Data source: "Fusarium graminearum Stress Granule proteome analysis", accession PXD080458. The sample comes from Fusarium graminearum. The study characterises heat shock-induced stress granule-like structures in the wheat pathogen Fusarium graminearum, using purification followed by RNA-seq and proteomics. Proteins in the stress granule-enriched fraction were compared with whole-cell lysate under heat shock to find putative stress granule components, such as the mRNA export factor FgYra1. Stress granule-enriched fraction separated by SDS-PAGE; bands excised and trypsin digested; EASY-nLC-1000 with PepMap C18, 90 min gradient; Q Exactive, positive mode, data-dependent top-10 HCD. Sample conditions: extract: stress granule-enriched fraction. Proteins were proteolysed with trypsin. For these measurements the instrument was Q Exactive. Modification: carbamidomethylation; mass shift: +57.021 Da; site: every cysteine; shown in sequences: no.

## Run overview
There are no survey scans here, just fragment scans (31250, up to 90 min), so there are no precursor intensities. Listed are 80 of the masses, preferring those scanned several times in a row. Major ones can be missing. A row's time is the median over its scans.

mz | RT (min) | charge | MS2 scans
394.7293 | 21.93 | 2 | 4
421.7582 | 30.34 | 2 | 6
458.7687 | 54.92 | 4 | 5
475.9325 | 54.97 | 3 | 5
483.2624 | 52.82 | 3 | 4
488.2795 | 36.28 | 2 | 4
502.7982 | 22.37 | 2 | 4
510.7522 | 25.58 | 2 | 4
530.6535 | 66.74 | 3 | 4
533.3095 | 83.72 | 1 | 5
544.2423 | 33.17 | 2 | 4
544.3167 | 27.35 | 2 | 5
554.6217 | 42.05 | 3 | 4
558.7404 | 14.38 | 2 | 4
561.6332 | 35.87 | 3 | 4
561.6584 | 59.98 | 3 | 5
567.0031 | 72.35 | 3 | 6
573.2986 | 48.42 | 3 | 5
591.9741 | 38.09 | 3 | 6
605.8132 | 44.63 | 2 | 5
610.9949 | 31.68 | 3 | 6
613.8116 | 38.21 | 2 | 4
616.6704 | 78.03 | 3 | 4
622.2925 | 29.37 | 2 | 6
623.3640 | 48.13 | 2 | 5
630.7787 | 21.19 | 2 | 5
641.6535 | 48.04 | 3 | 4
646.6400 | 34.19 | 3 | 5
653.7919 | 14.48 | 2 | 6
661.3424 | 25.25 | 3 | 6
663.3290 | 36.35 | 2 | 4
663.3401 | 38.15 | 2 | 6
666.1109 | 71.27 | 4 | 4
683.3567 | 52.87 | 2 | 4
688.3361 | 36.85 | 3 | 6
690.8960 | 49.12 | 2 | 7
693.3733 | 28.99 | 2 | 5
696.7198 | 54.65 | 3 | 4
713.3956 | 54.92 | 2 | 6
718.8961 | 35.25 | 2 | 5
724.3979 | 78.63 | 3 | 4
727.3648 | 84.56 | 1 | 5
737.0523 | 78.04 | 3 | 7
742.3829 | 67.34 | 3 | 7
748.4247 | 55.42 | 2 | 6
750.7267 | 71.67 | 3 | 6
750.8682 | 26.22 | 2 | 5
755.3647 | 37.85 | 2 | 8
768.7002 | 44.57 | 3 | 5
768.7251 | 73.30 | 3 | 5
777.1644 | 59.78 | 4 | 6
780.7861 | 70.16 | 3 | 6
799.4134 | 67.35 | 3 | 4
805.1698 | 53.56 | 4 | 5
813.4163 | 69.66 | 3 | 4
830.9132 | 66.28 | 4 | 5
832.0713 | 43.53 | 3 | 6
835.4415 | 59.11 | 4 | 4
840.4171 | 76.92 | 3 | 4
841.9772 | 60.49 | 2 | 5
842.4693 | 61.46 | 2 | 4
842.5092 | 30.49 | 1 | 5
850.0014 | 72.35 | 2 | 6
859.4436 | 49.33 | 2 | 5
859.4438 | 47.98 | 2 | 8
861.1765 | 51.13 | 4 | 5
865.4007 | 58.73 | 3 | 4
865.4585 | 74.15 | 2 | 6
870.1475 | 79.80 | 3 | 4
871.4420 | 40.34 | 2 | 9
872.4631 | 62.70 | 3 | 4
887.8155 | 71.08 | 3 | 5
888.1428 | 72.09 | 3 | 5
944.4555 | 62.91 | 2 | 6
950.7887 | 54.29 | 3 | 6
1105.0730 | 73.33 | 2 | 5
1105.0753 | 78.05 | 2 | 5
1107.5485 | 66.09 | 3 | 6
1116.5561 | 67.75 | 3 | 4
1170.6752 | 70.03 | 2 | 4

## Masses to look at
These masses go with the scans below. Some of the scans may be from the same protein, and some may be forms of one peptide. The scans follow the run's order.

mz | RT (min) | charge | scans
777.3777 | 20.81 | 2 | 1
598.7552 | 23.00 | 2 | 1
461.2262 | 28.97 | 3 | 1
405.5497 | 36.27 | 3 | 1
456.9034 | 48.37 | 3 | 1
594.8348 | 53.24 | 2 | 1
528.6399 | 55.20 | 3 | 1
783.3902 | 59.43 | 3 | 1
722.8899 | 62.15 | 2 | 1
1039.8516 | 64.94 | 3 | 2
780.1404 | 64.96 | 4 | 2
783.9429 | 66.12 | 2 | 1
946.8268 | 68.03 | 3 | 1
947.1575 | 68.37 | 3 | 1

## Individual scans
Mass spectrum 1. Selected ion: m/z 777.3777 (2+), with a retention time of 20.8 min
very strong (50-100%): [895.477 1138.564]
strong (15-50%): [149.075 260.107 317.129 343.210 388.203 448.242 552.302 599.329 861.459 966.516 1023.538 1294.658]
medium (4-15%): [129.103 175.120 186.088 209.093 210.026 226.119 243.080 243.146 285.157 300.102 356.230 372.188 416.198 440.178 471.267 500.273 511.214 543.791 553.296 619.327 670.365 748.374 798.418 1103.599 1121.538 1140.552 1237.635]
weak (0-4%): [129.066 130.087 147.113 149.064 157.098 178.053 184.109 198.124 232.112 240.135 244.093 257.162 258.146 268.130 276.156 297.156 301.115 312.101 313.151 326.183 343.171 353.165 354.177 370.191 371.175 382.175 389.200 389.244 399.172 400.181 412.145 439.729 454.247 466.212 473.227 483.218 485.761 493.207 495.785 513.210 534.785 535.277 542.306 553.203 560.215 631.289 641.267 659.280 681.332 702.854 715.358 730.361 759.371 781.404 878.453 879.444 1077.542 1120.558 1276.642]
Candidates:
  MQGVN[Deamidated]GAPQAGAQPAR, probability 99%
Fragment ions: int GA = 129.066; int GV-CO = 129.103; int GV = 157.098; y(1) = 175.120; int QG = 186.088; int PQ-CO = 198.124; int PQ = 226.119; a(2) = 232.112; b(2)-NH3 = 243.080; int N[Deamidated]GA = 244.093; b(2) = 260.107; int QGV = 285.157; int APQ = 297.156; b(3)-NH3 = 300.102; b(3) = 317.129; y(3)-NH3 = 326.183; y(3) = 343.210; int GAPQ = 354.177; a(4) = 388.203; b(4)-NH3 = 399.172; int QGVN[Deamidated] = 400.181; b(4) = 416.198; y(9)-NH3²⁺ = 439.729; y(9)²⁺ = 448.242; y(4)-NH3 = 454.247; y(4) = 471.267; b(5)-H2O = 513.210; y(5) = 542.306; y(6) = 599.329; a(7) = 631.289; b(7)-H2O = 641.267; b(7) = 659.280; y(7) = 670.365; y(8)-NH3 = 781.404; y(8) = 798.418; y(9)-NH3 = 878.453; y(9) = 895.477; y(10) = 966.516; y(11) = 1023.538; y(12)-NH3 = 1121.538; y(12) = 1138.564; y(13) = 1237.635; y(14) = 1294.658

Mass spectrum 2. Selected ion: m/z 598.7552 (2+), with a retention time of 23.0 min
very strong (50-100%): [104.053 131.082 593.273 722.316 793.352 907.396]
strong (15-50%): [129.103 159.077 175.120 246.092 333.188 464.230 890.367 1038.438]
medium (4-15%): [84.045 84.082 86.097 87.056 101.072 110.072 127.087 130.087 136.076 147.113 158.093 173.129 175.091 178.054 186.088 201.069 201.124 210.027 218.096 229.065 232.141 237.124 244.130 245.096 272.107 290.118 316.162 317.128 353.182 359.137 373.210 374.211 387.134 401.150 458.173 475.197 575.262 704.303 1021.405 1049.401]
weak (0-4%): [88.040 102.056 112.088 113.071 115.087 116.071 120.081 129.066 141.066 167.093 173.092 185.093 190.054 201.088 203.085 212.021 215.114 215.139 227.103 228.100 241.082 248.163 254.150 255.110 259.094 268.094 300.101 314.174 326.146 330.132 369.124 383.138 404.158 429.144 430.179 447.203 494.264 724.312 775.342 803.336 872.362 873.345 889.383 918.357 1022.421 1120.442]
Candidates:
  SAMNAEEMTGR, probability 99%
Fragment ions: Imm-E-H2O = 84.045; Imm-N = 87.056; Imm-E = 102.056; Imm-M = 104.053; Imm-R-NH3 = 112.088; a(2) = 131.082; b(2)-H2O = 141.066; y(1)-NH3 = 158.093; b(2) = 159.077; int AE-CO = 173.092; int AM-CO = 175.091; y(1) = 175.120; int NA = 186.088; int AE = 201.088; int AM = 203.085; y(2)-NH3 = 215.114; int MN-CO = 218.096; y(2) = 232.141; int EE-H2O = 241.082; int MN = 246.092; int EE = 259.094; b(3)-H2O = 272.107; b(3) = 290.118; y(3)-NH3 = 316.162; int AMN = 317.128; int AEE = 330.132; y(3) = 333.188; b(4)-NH3 = 387.134; b(4) = 404.158; y(4)-NH3 = 447.203; b(5)-NH3 = 458.173; y(4) = 464.230; b(5) = 475.197; y(5)-H2O = 575.262; y(5) = 593.273; y(6)-H2O = 704.303; y(6) = 722.316; y(7)-H2O = 775.342; y(7) = 793.352; y(8)-H2O = 889.383; y(8)-NH3 = 890.367; y(8) = 907.396; y(9)-NH3 = 1021.405; y(9) = 1038.438

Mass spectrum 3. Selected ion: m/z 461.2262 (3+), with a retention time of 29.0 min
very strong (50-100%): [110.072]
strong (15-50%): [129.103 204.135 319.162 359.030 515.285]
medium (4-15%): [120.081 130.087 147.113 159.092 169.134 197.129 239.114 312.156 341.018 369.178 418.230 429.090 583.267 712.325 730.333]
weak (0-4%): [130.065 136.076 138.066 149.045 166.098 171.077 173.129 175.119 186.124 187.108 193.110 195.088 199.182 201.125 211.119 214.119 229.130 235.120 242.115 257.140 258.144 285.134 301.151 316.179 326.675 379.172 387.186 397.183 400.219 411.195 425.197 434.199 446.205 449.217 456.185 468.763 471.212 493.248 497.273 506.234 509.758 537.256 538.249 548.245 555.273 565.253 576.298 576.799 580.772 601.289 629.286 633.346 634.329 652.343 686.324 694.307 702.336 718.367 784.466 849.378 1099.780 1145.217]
Candidates:
  HTSAWFHPVN[Deamidated]GK, probability 99%
Fragment ions: Imm-H = 110.072; Imm-F = 120.081; y(1)-H2O = 129.103; y(1)-NH3 = 130.087; y(1) = 147.113; Imm-W = 159.092; int PV-CO = 169.134; y(2)-H2O = 186.124; y(2)-NH3 = 187.108; int PV = 197.129; y(2) = 204.135; a(2) = 211.119; int HP = 235.120; b(2) = 239.114; int FH-CO = 257.140; y(5)²⁺ = 258.144; int FH = 285.134; y(3)-H2O = 301.151; int PVN[Deamidated] = 312.156; y(3) = 319.162; y(6)²⁺ = 326.675; int PVN[Deamidated]G = 369.178; b(4)-H2O = 379.172; b(4) = 397.183; y(4)-H2O = 400.219; y(4) = 418.230; b(7)-H2O²⁺ = 425.197; b(7)²⁺ = 434.199; int TSAW = 446.205; int HPVN[Deamidated] = 449.217; int WFH = 471.212; y(8)²⁺ = 493.248; y(5) = 515.285; a(5) = 555.273; b(5)-H2O = 565.253; b(10)-H2O²⁺ = 580.772; b(5) = 583.267; y(6) = 652.343; a(6) = 702.336; b(6)-H2O = 712.325; b(6) = 730.333; b(7)-H2O = 849.378

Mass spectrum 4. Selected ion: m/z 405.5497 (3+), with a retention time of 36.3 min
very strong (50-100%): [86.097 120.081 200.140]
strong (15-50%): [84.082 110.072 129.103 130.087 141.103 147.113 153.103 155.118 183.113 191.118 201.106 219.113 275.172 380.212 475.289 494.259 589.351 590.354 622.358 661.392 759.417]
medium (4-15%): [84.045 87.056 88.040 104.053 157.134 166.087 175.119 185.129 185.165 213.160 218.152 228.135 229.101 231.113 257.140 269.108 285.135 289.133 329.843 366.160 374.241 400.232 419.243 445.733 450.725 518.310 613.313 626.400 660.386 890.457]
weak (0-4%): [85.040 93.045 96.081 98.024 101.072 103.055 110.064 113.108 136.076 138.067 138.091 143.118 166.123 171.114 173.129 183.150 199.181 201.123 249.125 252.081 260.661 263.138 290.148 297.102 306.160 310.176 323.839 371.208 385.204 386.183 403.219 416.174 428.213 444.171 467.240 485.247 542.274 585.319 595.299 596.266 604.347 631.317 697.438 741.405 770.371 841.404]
Candidates:
  NIPMHFTVGAK, probability 99%
Fragment ions: Imm-K-NH3 = 84.082; Imm-L/I = 86.097; a(1) = 87.056; Imm-M = 104.053; Imm-H = 110.072; Imm-F = 120.081; y(1)-H2O = 129.103; y(1)-NH3 = 130.087; y(3)²⁺ = 138.091; y(1) = 147.113; a(2) = 200.140; int PM-CO = 201.106; y(2)-NH3 = 201.123; y(2) = 218.152; b(2) = 228.135; int PM = 229.101; int FT-H2O = 231.113; int FT = 249.125; int HF-CO = 257.140; int MH = 269.108; y(3) = 275.172; int HF = 285.135; y(9)³⁺ = 329.843; int PMH = 366.160; y(7)-H2O²⁺ = 371.208; y(4) = 374.241; y(7)²⁺ = 380.212; int HFT = 386.183; int MHF = 416.174; y(8)²⁺ = 445.733; y(5) = 475.289; y(9)²⁺ = 494.259; y(6)-H2O = 604.347; y(6) = 622.358; y(7)-H2O = 741.405; y(7) = 759.417; b(7) = 841.404; y(8) = 890.457

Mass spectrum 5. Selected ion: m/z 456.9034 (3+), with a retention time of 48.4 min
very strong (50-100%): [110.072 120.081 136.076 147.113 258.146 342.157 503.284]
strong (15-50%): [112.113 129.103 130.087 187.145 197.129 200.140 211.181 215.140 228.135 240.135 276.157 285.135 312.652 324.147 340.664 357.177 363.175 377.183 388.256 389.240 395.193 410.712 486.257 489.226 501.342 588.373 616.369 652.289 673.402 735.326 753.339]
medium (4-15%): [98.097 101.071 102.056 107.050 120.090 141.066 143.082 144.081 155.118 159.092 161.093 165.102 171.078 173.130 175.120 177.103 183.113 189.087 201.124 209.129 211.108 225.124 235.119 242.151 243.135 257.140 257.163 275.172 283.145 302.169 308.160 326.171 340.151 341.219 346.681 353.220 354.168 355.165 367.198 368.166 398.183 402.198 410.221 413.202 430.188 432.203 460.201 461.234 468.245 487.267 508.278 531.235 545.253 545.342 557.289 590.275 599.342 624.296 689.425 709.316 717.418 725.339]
Candidates:
  GFHFYTLNLEK, probability 99%
Fragment ions: Imm-E = 102.056; Imm-H = 110.072; Imm-F = 120.081; y(1)-H2O = 129.103; y(1)-NH3 = 130.087; Imm-Y = 136.076; y(1) = 147.113; a(2) = 177.103; int TL-CO = 187.145; int TL-H2O = 197.129; int LN-CO = 200.140; int TL = 215.140; int LE-H2O = 225.124; int LN = 228.135; int LE = 243.135; int FH-CO = 257.140; y(2)-H2O = 258.146; y(2) = 276.157; int FH = 285.135; b(3)-H2O = 324.147; int LNL = 341.219; b(3) = 342.157; int NLE = 357.177; b(6)-H2O²⁺ = 368.166; y(3) = 389.240; int FHF = 432.203; a(4) = 461.234; y(4)-NH3 = 486.257; b(4) = 489.226; y(4) = 503.284; y(5)-NH3 = 599.342; y(5) = 616.369; a(5) = 624.296; b(5) = 652.289; y(6) = 717.418; a(6) = 725.339; b(6)-H2O = 735.326; b(6) = 753.339

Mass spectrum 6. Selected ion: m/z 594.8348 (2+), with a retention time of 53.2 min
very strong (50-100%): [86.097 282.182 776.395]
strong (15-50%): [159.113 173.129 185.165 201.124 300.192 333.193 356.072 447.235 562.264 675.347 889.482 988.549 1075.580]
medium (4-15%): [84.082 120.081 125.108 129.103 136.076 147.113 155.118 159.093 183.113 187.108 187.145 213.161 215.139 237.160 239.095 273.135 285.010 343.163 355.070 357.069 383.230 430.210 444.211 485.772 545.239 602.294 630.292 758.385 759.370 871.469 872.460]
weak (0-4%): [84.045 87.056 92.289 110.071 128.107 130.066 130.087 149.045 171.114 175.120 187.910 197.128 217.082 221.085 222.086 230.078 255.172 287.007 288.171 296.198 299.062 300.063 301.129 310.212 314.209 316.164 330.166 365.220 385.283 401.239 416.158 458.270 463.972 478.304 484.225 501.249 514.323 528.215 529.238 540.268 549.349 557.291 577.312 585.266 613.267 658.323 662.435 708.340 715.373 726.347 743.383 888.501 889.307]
Candidates:
  LSVLTLDNWK, probability 99%
Fragment ions: Imm-K-NH3 = 84.082; Imm-L/I = 86.097; Imm-N = 87.056; y(1)-H2O = 129.103; y(1)-NH3 = 130.087; y(1) = 147.113; Imm-W = 159.093; int SV-CO = 159.113; a(2) = 173.129; b(2)-H2O = 183.113; int VL-CO = 185.165; int SV = 187.108; int LT-CO = 187.145; int LT-H2O = 197.128; b(2) = 201.124; int VL = 213.161; int LT = 215.139; int DN = 230.078; int NW-CO = 273.135; b(3)-H2O = 282.182; int VLT-H2O = 296.198; b(3) = 300.192; int NW = 301.129; int VLT = 314.209; y(2)-NH3 = 316.164; int TLD = 330.166; y(2) = 333.193; int LDN = 343.163; int SVLT = 401.239; int DNW = 416.158; y(3)-NH3 = 430.210; int TLDN = 444.211; y(3) = 447.235; y(8)-H2O²⁺ = 485.772; b(5) = 514.323; int LDNW = 529.238; y(4)-NH3 = 545.239; y(4) = 562.264; y(5)-NH3 = 658.323; y(5) = 675.347; y(6)-H2O = 758.385; y(6)-NH3 = 759.370; y(6) = 776.395; y(7)-H2O = 871.469; y(7)-NH3 = 872.460; y(7) = 889.482; y(8) = 988.549; y(9) = 1075.580

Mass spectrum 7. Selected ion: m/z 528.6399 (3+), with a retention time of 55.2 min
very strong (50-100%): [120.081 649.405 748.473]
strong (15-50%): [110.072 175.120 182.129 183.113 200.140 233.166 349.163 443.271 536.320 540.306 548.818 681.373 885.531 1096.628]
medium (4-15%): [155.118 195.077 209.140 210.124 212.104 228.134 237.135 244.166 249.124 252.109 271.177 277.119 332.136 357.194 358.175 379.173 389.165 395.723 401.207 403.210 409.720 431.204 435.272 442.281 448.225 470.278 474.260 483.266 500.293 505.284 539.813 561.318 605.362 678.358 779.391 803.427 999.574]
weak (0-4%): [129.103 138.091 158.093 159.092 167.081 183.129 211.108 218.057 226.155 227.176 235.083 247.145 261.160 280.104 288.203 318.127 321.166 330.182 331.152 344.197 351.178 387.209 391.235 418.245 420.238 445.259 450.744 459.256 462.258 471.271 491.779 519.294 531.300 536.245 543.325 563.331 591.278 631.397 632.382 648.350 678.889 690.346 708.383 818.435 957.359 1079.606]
Candidates:
  QVFLPNHVITFLR, probability 99%
Fragment ions: Imm-H = 110.072; Imm-F = 120.081; y(1)-NH3 = 158.093; y(1) = 175.120; a(2) = 200.140; int HV-CO = 209.140; b(2)-H2O = 210.124; b(2)-NH3 = 211.108; int PN = 212.104; b(2) = 228.134; int FL-CO = 233.166; int HV = 237.135; int VF = 247.145; int TF = 249.124; int NH = 252.109; int FL = 261.160; y(2)-NH3 = 271.177; y(2) = 288.203; int PNH = 349.163; int NHV = 351.178; b(3)-H2O = 357.194; b(3)-NH3 = 358.175; b(7)-H2O²⁺ = 409.720; y(3)-NH3 = 418.245; y(3) = 435.272; y(7)²⁺ = 443.271; b(8)-H2O²⁺ = 459.256; b(4)-H2O = 470.278; y(8)-NH3²⁺ = 491.779; y(8)²⁺ = 500.293; y(4)-NH3 = 519.294; y(4) = 536.320; y(9)-H2O²⁺ = 539.813; y(9)-NH3²⁺ = 540.306; y(9)²⁺ = 548.818; int PNHVI = 561.318; y(10)²⁺ = 605.362; y(5)-H2O = 631.397; y(5)-NH3 = 632.382; y(5) = 649.405; y(11)²⁺ = 678.889; b(6)-H2O = 681.373; y(6) = 748.473; b(7)-H2O = 818.435; y(7) = 885.531; y(8) = 999.574; y(9)-NH3 = 1079.606; y(9) = 1096.628

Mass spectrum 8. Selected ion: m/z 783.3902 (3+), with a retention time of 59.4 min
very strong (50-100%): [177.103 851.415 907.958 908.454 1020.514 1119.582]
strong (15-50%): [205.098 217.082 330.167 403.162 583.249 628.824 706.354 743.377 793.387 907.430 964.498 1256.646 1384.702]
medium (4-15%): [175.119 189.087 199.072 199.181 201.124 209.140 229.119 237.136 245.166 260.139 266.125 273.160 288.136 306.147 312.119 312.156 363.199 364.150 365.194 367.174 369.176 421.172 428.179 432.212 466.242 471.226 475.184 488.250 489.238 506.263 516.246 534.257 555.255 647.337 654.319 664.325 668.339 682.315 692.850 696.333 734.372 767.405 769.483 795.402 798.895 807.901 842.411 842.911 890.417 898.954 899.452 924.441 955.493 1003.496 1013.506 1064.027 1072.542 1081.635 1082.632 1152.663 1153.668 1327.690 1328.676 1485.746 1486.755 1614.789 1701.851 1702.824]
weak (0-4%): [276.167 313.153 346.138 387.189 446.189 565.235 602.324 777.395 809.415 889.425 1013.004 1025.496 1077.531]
Candidates: no confident match

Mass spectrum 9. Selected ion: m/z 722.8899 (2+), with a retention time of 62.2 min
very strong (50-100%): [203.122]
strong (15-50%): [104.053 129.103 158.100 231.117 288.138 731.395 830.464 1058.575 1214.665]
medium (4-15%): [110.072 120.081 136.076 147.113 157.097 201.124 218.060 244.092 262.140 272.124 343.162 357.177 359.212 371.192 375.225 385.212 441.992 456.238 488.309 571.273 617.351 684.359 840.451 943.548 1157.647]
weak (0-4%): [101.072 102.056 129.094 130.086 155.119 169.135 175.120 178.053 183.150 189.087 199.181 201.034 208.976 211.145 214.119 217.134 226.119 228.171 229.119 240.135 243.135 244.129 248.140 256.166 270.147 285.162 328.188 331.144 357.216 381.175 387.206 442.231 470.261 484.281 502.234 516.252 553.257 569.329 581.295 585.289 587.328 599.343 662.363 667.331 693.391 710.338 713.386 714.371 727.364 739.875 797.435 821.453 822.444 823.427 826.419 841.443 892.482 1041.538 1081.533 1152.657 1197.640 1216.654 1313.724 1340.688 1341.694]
Candidates:
  MVGVDIVNELIDK, probability 99%
Fragment ions: Imm-E = 102.056; Imm-M = 104.053; y(1)-H2O = 129.103; y(1)-NH3 = 130.086; y(1) = 147.113; int VG = 157.097; int DI-CO = 201.124; a(2) = 203.122; int VN = 214.119; int DI = 229.119; b(2) = 231.117; int EL = 243.135; int NE = 244.092; y(2)-H2O = 244.129; int VGV = 256.166; y(2) = 262.140; int GVD = 272.124; b(3) = 288.138; int VDI = 328.188; int VNE = 343.162; int NEL = 357.177; y(3)-H2O = 357.216; a(4) = 359.212; int VGVD = 371.192; y(3) = 375.225; int GVDI = 385.212; b(4) = 387.206; int DIVN = 442.231; int NELI = 470.261; y(4) = 488.309; b(5) = 502.234; y(5)-H2O = 599.343; y(5) = 617.351; y(6)-H2O = 713.386; y(6) = 731.395; y(7) = 830.464; y(8) = 943.548; y(9) = 1058.575; y(10) = 1157.647; y(11)-NH3 = 1197.640; y(11) = 1214.665; y(12) = 1313.724

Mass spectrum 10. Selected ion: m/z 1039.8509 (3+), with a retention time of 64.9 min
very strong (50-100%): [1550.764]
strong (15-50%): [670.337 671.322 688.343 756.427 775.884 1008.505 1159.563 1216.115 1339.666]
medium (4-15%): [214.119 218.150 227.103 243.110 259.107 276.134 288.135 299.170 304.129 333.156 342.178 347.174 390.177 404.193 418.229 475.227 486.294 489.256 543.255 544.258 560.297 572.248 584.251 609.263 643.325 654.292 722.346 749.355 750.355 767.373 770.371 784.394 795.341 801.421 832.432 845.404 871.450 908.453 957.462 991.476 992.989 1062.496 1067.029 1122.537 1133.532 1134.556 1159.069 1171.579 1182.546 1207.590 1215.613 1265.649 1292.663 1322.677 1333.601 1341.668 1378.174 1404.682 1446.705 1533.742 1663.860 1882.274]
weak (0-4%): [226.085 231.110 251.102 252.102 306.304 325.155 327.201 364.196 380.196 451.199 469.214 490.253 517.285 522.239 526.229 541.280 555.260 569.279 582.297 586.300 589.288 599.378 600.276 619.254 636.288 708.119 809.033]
Candidates:
  AQFQNVIGQFASYIPNPAYHDPVAAAEAK, probability 99%
Fragment ions: int NV = 214.119; y(2) = 218.150; int QN = 243.110; int SY = 251.102; int QF = 276.134; int IGQ = 299.170; int NVI = 327.201; int GQF = 333.156; int QNV = 342.178; b(3) = 347.174; int PNPA = 380.196; int FQN = 390.177; int QFQ = 404.193; y(4) = 418.229; b(4) = 475.227; int PNPAY = 543.255; y(6) = 560.297; b(5)-NH3 = 572.248; int PAYHD = 584.251; y(11)²⁺ = 586.300; y(13)²⁺ = 670.337; b(6)-NH3 = 671.322; b(6) = 688.343; y(8) = 756.427; y(15)-NH3²⁺ = 767.373; y(15)²⁺ = 775.884; b(7)-NH3 = 784.394; b(7) = 801.421; y(16)²⁺ = 832.432; y(9) = 871.450; y(18)²⁺ = 957.462; y(10)-NH3 = 991.476; y(19)²⁺ = 992.989; y(10) = 1008.505; y(22)²⁺ = 1159.069; y(22)²⁺ iso1 = 1159.563; y(11) = 1171.579; y(23)²⁺ = 1215.613; y(23)²⁺ iso1 = 1216.115; y(13) = 1339.666; b(25)-H2O²⁺ = 1341.668; y(15)-NH3 = 1533.742; y(15) = 1550.764; y(16) = 1663.860

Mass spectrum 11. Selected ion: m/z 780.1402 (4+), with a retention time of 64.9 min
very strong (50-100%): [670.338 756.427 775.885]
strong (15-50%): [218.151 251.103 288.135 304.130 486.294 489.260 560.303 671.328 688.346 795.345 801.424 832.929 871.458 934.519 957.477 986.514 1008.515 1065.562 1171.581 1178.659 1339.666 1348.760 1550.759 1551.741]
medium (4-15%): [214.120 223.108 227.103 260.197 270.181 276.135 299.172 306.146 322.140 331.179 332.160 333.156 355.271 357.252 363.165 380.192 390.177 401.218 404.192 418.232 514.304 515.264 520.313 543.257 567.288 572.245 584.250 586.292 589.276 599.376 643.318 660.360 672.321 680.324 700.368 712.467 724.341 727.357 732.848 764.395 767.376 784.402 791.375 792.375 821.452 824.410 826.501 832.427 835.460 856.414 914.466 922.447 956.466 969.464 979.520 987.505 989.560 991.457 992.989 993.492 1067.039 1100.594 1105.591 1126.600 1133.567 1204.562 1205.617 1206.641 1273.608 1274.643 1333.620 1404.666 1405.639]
The same neutral mass as scan 10, at another charge and at about the same time. Recurring here: that scan's y(11)²⁺, y(13), y(13)²⁺, y(15), y(15)²⁺, y(16)²⁺, y(18)²⁺ and y(19)²⁺.
Candidates:
  AQFQNVIGQFASYIPNPAYHDPVAAAEAK, probability 99%
Fragment ions: int NV = 214.120; y(2) = 218.151; int SY-CO = 223.108; int SY = 251.103; int VIG = 270.181; int QF = 276.135; int FAS-H2O = 288.135; int IGQ = 299.172; int ASY-H2O = 304.130; int FAS = 306.146; int ASY = 322.140; int PAY = 332.160; int GQF = 333.156; int PNPA = 380.192; int FQN = 390.177; int QFQ = 404.192; y(4) = 418.232; y(5) = 489.260; int PNPAY = 543.257; y(6) = 560.303; b(5)-NH3 = 572.245; int PAYHD = 584.250; y(11)²⁺ = 586.292; b(5) = 589.276; y(13)²⁺ = 670.338; b(6)-NH3 = 671.328; b(6) = 688.346; y(14)²⁺ = 727.357; y(8) = 756.427; y(15)-NH3²⁺ = 767.376; y(15)²⁺ = 775.885; b(7)-NH3 = 784.402; b(7) = 801.424; y(16)²⁺ = 832.427; y(16)²⁺ iso1 = 832.929; y(9) = 871.458; y(18)²⁺ = 957.477; b(9)-NH3 = 969.464; b(9) = 986.514; y(19)²⁺ = 992.989; y(19)²⁺ iso1 = 993.492; y(10) = 1008.515; b(10) = 1133.567; y(11) = 1171.581; y(13) = 1339.666; y(15) = 1550.759

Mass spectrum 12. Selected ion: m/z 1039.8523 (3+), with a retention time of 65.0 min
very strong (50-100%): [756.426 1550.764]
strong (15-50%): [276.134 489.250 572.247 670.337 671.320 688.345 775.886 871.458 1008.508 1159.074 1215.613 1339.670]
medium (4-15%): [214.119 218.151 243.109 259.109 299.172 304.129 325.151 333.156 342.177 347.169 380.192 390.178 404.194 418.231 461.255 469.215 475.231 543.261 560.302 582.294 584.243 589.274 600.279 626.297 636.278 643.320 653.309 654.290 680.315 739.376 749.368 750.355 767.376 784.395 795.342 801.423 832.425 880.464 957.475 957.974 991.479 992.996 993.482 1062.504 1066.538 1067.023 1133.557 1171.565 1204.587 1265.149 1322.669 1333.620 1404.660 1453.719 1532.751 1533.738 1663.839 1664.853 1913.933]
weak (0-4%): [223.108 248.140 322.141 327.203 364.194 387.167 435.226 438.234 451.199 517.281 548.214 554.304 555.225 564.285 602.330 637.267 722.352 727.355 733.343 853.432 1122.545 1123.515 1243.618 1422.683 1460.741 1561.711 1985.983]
Same neutral mass as scan 11, in a different charge state and at about the same time. Recurring here: scan 11's y(13), y(13)²⁺, y(14)²⁺, y(15), y(15)²⁺, y(16)²⁺, y(18)²⁺ and y(19)²⁺.
Candidates:
  AQFQNVIGQFASYIPNPAYHDPVAAAEAK, probability 99%
Fragment ions: int NV = 214.119; y(2) = 218.151; int QN = 243.109; int QF-CO = 248.140; int QF = 276.134; int IGQ = 299.172; int ASY-H2O = 304.129; int ASY = 322.141; int NVI = 327.203; int GQF = 333.156; int QNV = 342.177; b(3) = 347.169; int PNPA = 380.192; int FQN = 390.178; int QFQ = 404.194; y(4) = 418.231; int ASYI = 435.226; b(4) = 475.231; int FQNV = 489.250; int PNPAY = 543.261; y(6) = 560.302; b(5)-NH3 = 572.247; int PAYHD = 584.243; b(5) = 589.274; y(13)²⁺ = 670.337; b(6)-NH3 = 671.320; int PNPAYH = 680.315; b(6) = 688.345; y(14)²⁺ = 727.355; y(8) = 756.426; y(15)-NH3²⁺ = 767.376; y(15)²⁺ = 775.886; b(7)-NH3 = 784.395; b(7) = 801.423; y(16)²⁺ = 832.425; y(9)-H2O = 853.432; y(9) = 871.458; y(18)²⁺ = 957.475; y(18)²⁺ iso1 = 957.974; y(10)-NH3 = 991.479; y(19)²⁺ = 992.996; y(10) = 1008.508; y(20)²⁺ = 1066.538; b(10) = 1133.557; y(22)²⁺ = 1159.074; y(11) = 1171.565; y(23)²⁺ = 1215.613; y(24)²⁺ = 1265.149; y(13) = 1339.670; y(14) = 1453.719; y(15)-H2O = 1532.751; y(15)-NH3 = 1533.738; y(15) = 1550.764; y(16) = 1663.839; b(15) = 1664.853; y(18) = 1913.933

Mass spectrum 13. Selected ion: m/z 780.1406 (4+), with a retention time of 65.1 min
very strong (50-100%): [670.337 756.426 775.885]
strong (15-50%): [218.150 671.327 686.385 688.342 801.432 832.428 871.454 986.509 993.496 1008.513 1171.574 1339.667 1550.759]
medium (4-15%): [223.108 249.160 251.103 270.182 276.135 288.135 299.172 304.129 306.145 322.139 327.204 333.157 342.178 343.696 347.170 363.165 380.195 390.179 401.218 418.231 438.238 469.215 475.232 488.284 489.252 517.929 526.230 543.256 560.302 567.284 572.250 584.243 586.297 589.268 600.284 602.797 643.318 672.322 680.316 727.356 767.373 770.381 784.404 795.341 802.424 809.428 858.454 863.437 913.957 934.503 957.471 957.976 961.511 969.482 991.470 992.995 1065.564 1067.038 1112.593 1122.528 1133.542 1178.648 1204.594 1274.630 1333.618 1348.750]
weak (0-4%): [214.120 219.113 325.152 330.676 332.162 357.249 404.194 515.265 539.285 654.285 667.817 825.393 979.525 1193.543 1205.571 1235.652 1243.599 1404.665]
The same precursor as scan 11 and at about the same time. The peaks in common include that scan's y(13), y(13)²⁺, y(14)²⁺, y(15), y(15)²⁺, y(16)²⁺, y(18)²⁺ and y(19)²⁺.
Candidates:
  AQFQNVIGQFASYIPNPAYHDPVAAAEAK, probability 99%
Fragment ions: int NV = 214.120; y(2) = 218.150; int FA = 219.113; int SY-CO = 223.108; int SY = 251.103; int VIG = 270.182; int QF = 276.135; int FAS-H2O = 288.135; int IGQ = 299.172; int ASY-H2O = 304.129; int FAS = 306.145; int ASY = 322.139; int NVI = 327.204; int PAY = 332.162; int GQF = 333.157; int QNV = 342.178; b(3) = 347.170; int PNPA = 380.195; int FQN = 390.179; int QFQ = 404.194; y(4) = 418.231; b(4) = 475.232; int PVAAAE = 539.285; int PNPAY = 543.256; y(6) = 560.302; b(5)-NH3 = 572.250; y(11)²⁺ = 586.297; b(5) = 589.268; y(13)²⁺ = 670.337; int PNPAYH = 680.316; b(6) = 688.342; y(14)²⁺ = 727.356; y(8) = 756.426; y(15)-NH3²⁺ = 767.373; y(15)²⁺ = 775.885; b(7)-NH3 = 784.404; b(7) = 801.432; y(16)²⁺ = 832.428; b(8) = 858.454; y(9) = 871.454; y(17)²⁺ = 913.957; y(18)²⁺ = 957.471; y(18)²⁺ iso1 = 957.976; b(9)-NH3 = 969.482; b(9) = 986.509; y(19)²⁺ = 992.995; y(10) = 1008.513; y(11) = 1171.574; b(12)-NH3 = 1274.630; y(13) = 1339.667; y(15) = 1550.759

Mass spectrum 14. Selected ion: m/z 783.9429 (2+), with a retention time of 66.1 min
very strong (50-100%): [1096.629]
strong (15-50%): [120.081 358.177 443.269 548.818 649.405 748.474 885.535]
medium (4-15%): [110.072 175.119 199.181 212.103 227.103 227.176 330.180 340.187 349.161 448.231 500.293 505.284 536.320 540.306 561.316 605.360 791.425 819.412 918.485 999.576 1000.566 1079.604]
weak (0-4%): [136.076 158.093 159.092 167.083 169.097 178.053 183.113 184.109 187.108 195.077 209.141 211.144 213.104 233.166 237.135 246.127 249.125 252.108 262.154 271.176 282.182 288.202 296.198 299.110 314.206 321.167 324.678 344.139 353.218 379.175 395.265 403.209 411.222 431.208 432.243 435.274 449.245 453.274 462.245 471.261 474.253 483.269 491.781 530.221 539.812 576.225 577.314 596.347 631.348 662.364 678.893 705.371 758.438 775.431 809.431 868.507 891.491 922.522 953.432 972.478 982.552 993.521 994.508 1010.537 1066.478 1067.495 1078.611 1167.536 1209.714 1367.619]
Against scan 7, the neutral mass is about 17.03 Da lighter. Recurring here: scan 7's y(7), y(7)²⁺, y(8), y(8)²⁺, y(9), y(9)²⁺, y(10)²⁺ and y(11)²⁺.
Candidates:
  [Gln->pyro-Glu]-QVFLPNHVITFLR, probability 99%
Fragment ions: Imm-H = 110.072; Imm-F = 120.081; y(1)-NH3 = 158.093; y(1) = 175.119; a(2) = 183.113; int PN-CO = 184.109; int HV-CO = 209.141; int LP = 211.144; int PN = 212.103; int HV = 237.135; int TF = 249.125; int NH = 252.108; y(2)-NH3 = 271.176; y(2) = 288.202; int VIT-H2O = 296.198; int VIT = 314.206; a(3) = 330.180; int PNH = 349.161; b(3) = 358.177; y(3) = 435.274; y(7)²⁺ = 443.269; int PNHV = 448.231; int LPNH = 462.245; b(4) = 471.261; y(8)-NH3²⁺ = 491.781; y(8)²⁺ = 500.293; y(4) = 536.320; y(9)-H2O²⁺ = 539.812; y(9)-NH3²⁺ = 540.306; y(9)²⁺ = 548.818; int PNHVI = 561.316; y(10)²⁺ = 605.360; y(5) = 649.405; int PNHVIT = 662.364; y(11)²⁺ = 678.893; y(6) = 748.474; precursor-NH3²⁺ = 775.431; a(7) = 791.425; b(7) = 819.412; y(7)-NH3 = 868.507; y(7) = 885.535; b(8) = 918.485; y(8)-NH3 = 982.552; y(8) = 999.576; y(9)-H2O = 1078.611; y(9)-NH3 = 1079.604; y(9) = 1096.629; y(10) = 1209.714

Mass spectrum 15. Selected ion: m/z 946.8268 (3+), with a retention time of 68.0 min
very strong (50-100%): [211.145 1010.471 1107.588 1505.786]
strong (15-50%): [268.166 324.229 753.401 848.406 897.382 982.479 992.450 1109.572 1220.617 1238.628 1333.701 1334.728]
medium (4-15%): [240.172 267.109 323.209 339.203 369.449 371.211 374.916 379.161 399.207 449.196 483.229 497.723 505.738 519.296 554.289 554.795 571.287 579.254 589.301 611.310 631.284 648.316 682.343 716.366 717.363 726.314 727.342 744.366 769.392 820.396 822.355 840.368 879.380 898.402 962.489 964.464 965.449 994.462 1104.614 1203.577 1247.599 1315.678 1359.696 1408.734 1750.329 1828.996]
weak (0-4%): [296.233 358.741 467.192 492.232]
Candidates:
  EHPSGAFNGIPIIPGLMPIQSYQMIK, probability 99%
Fragment ions: int IP = 211.145; b(2) = 267.109; int GIP = 268.166; int IPI = 324.229; int PIQ = 339.203; int QSY = 379.161; int PGLM = 399.207; b(9)²⁺ = 449.196; b(10)²⁺ = 505.738; y(4) = 519.296; b(6) = 579.254; int PIQSY = 589.301; y(10)-NH3²⁺ = 611.310; b(7) = 726.314; y(13)²⁺ = 753.401; y(6) = 769.392; b(8)-H2O = 822.355; b(8) = 840.368; b(9)-H2O = 879.380; b(9) = 897.382; a(10) = 982.479; b(10)-H2O = 992.450; b(10) = 1010.471; y(9) = 1107.588; b(12)-NH3 = 1203.577; b(12) = 1220.617; y(10) = 1238.628; b(13)-H2O = 1315.678; b(13) = 1333.701; y(12) = 1408.734; y(13) = 1505.786; y(16) = 1828.996

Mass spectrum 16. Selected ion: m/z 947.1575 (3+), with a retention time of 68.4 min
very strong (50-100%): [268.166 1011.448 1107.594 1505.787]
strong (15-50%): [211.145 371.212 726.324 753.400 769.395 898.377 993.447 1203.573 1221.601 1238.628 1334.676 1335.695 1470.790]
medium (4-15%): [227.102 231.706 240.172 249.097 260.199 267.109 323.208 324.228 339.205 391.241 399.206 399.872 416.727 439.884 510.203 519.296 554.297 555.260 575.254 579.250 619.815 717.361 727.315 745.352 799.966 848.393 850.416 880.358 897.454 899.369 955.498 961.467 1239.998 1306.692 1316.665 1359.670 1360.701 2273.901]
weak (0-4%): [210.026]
Relative to scan 15, the neutral mass is about 0.99 Da heavier. Shared peaks include scan 15's b(6), b(7), y(4), y(6), y(9), y(10), y(13) and y(13)²⁺. Moved by the same mass: scan 15's b(9) to 898.377, b(10) to 1011.448, b(12) to 1221.601, b(13) to 1334.676.
Candidates:
  EHPSGAFN[Deamidated]GIPIIPGLMPIQSYQMIK, probability 95%
Fragment ions: int IP = 211.145; b(2)-H2O = 249.097; y(2) = 260.199; b(2) = 267.109; int GIP = 268.166; int IPI = 324.228; int PIQ = 339.205; y(3) = 391.241; int PGLM = 399.206; int SYQM = 510.203; y(4) = 519.296; y(9)²⁺ = 554.297; b(6) = 579.250; y(10)²⁺ = 619.815; int PIQSYQ = 717.361; b(7) = 726.324; y(13)²⁺ = 753.400; y(6) = 769.395; b(9)-H2O = 880.358; y(7) = 897.454; b(9) = 898.377; b(10)-H2O = 993.447; b(10) = 1011.448; y(9) = 1107.594; b(12)-H2O = 1203.573; b(12) = 1221.601; y(10) = 1238.628; a(13) = 1306.692; b(13)-H2O = 1316.665; b(13) = 1334.676; y(13) = 1505.787

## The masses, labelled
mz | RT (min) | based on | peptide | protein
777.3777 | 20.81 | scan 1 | MQGVN[Deamidated]GAPQAGAQPAR | Peptidyl-tRNA hydrolase (A0A2H3FKL1)
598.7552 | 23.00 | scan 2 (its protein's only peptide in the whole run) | SAMNAEEMTGR | Nucleotide-diphospho-sugar transferase domain-containing protein (A0A2H3G2Z9) (rests on one peptide)
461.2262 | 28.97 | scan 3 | HTSAWFHPVN[Deamidated]GK | Peptidyl-tRNA hydrolase (A0A2H3FKL1)
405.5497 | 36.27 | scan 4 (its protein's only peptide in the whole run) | NIPMHFTVGAK | Allergen Asp f 4 (A0A2H3GEJ5) (rests on one peptide)
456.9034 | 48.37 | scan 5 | GFHFYTLNLEK | MTHFR SAM-binding regulatory domain-containing protein (A0A2H3HEI1)
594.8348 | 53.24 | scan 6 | LSVLTLDNWK | Peptidyl-tRNA hydrolase (A0A2H3FKL1)
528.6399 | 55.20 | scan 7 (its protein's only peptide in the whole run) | QVFLPNHVITFLR | Large ribosomal subunit protein uL23m (A0A2H3G1M8) (rests on one peptide)
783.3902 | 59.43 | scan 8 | unlabelled | -
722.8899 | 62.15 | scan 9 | MVGVDIVNELIDK | MTHFR SAM-binding regulatory domain-containing protein (A0A2H3HEI1)
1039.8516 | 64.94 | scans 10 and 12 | AQFQNVIGQFASYIPNPAYHDPVAAAEAK | Peptidyl-tRNA hydrolase (A0A2H3FKL1)
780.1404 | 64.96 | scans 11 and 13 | AQFQNVIGQFASYIPNPAYHDPVAAAEAK | Peptidyl-tRNA hydrolase (A0A2H3FKL1)
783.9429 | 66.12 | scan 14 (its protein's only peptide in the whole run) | [Gln->pyro-Glu]-QVFLPNHVITFLR | Large ribosomal subunit protein uL23m (A0A2H3G1M8) (rests on one peptide)
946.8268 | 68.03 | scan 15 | EHPSGAFNGIPIIPGLMPIQSYQMIK | MTHFR SAM-binding regulatory domain-containing protein (A0A2H3HEI1)
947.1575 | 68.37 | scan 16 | EHPSGAFN[Deamidated]GIPIIPGLMPIQSYQMIK | MTHFR SAM-binding regulatory domain-containing protein (A0A2H3HEI1)

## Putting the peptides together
- Scans 1, 3, 6, 10, 11, 12 and 13: 4 peptides of Peptidyl-tRNA hydrolase (FUG_LOCUS356005, A0A2H3FKL1, Gibberella zeae). These scans cover residues 28-56, 62-71, 192-203 and 244-259 of its 259 residues.
- Scans 5, 9, 15 and 16: 3 peptides of MTHFR SAM-binding regulatory domain-containing protein (FUG_LOCUS425944, A0A2H3HEI1, Gibberella zeae). These scans cover residues 213-238, 268-280 and 293-303 of its 672 residues.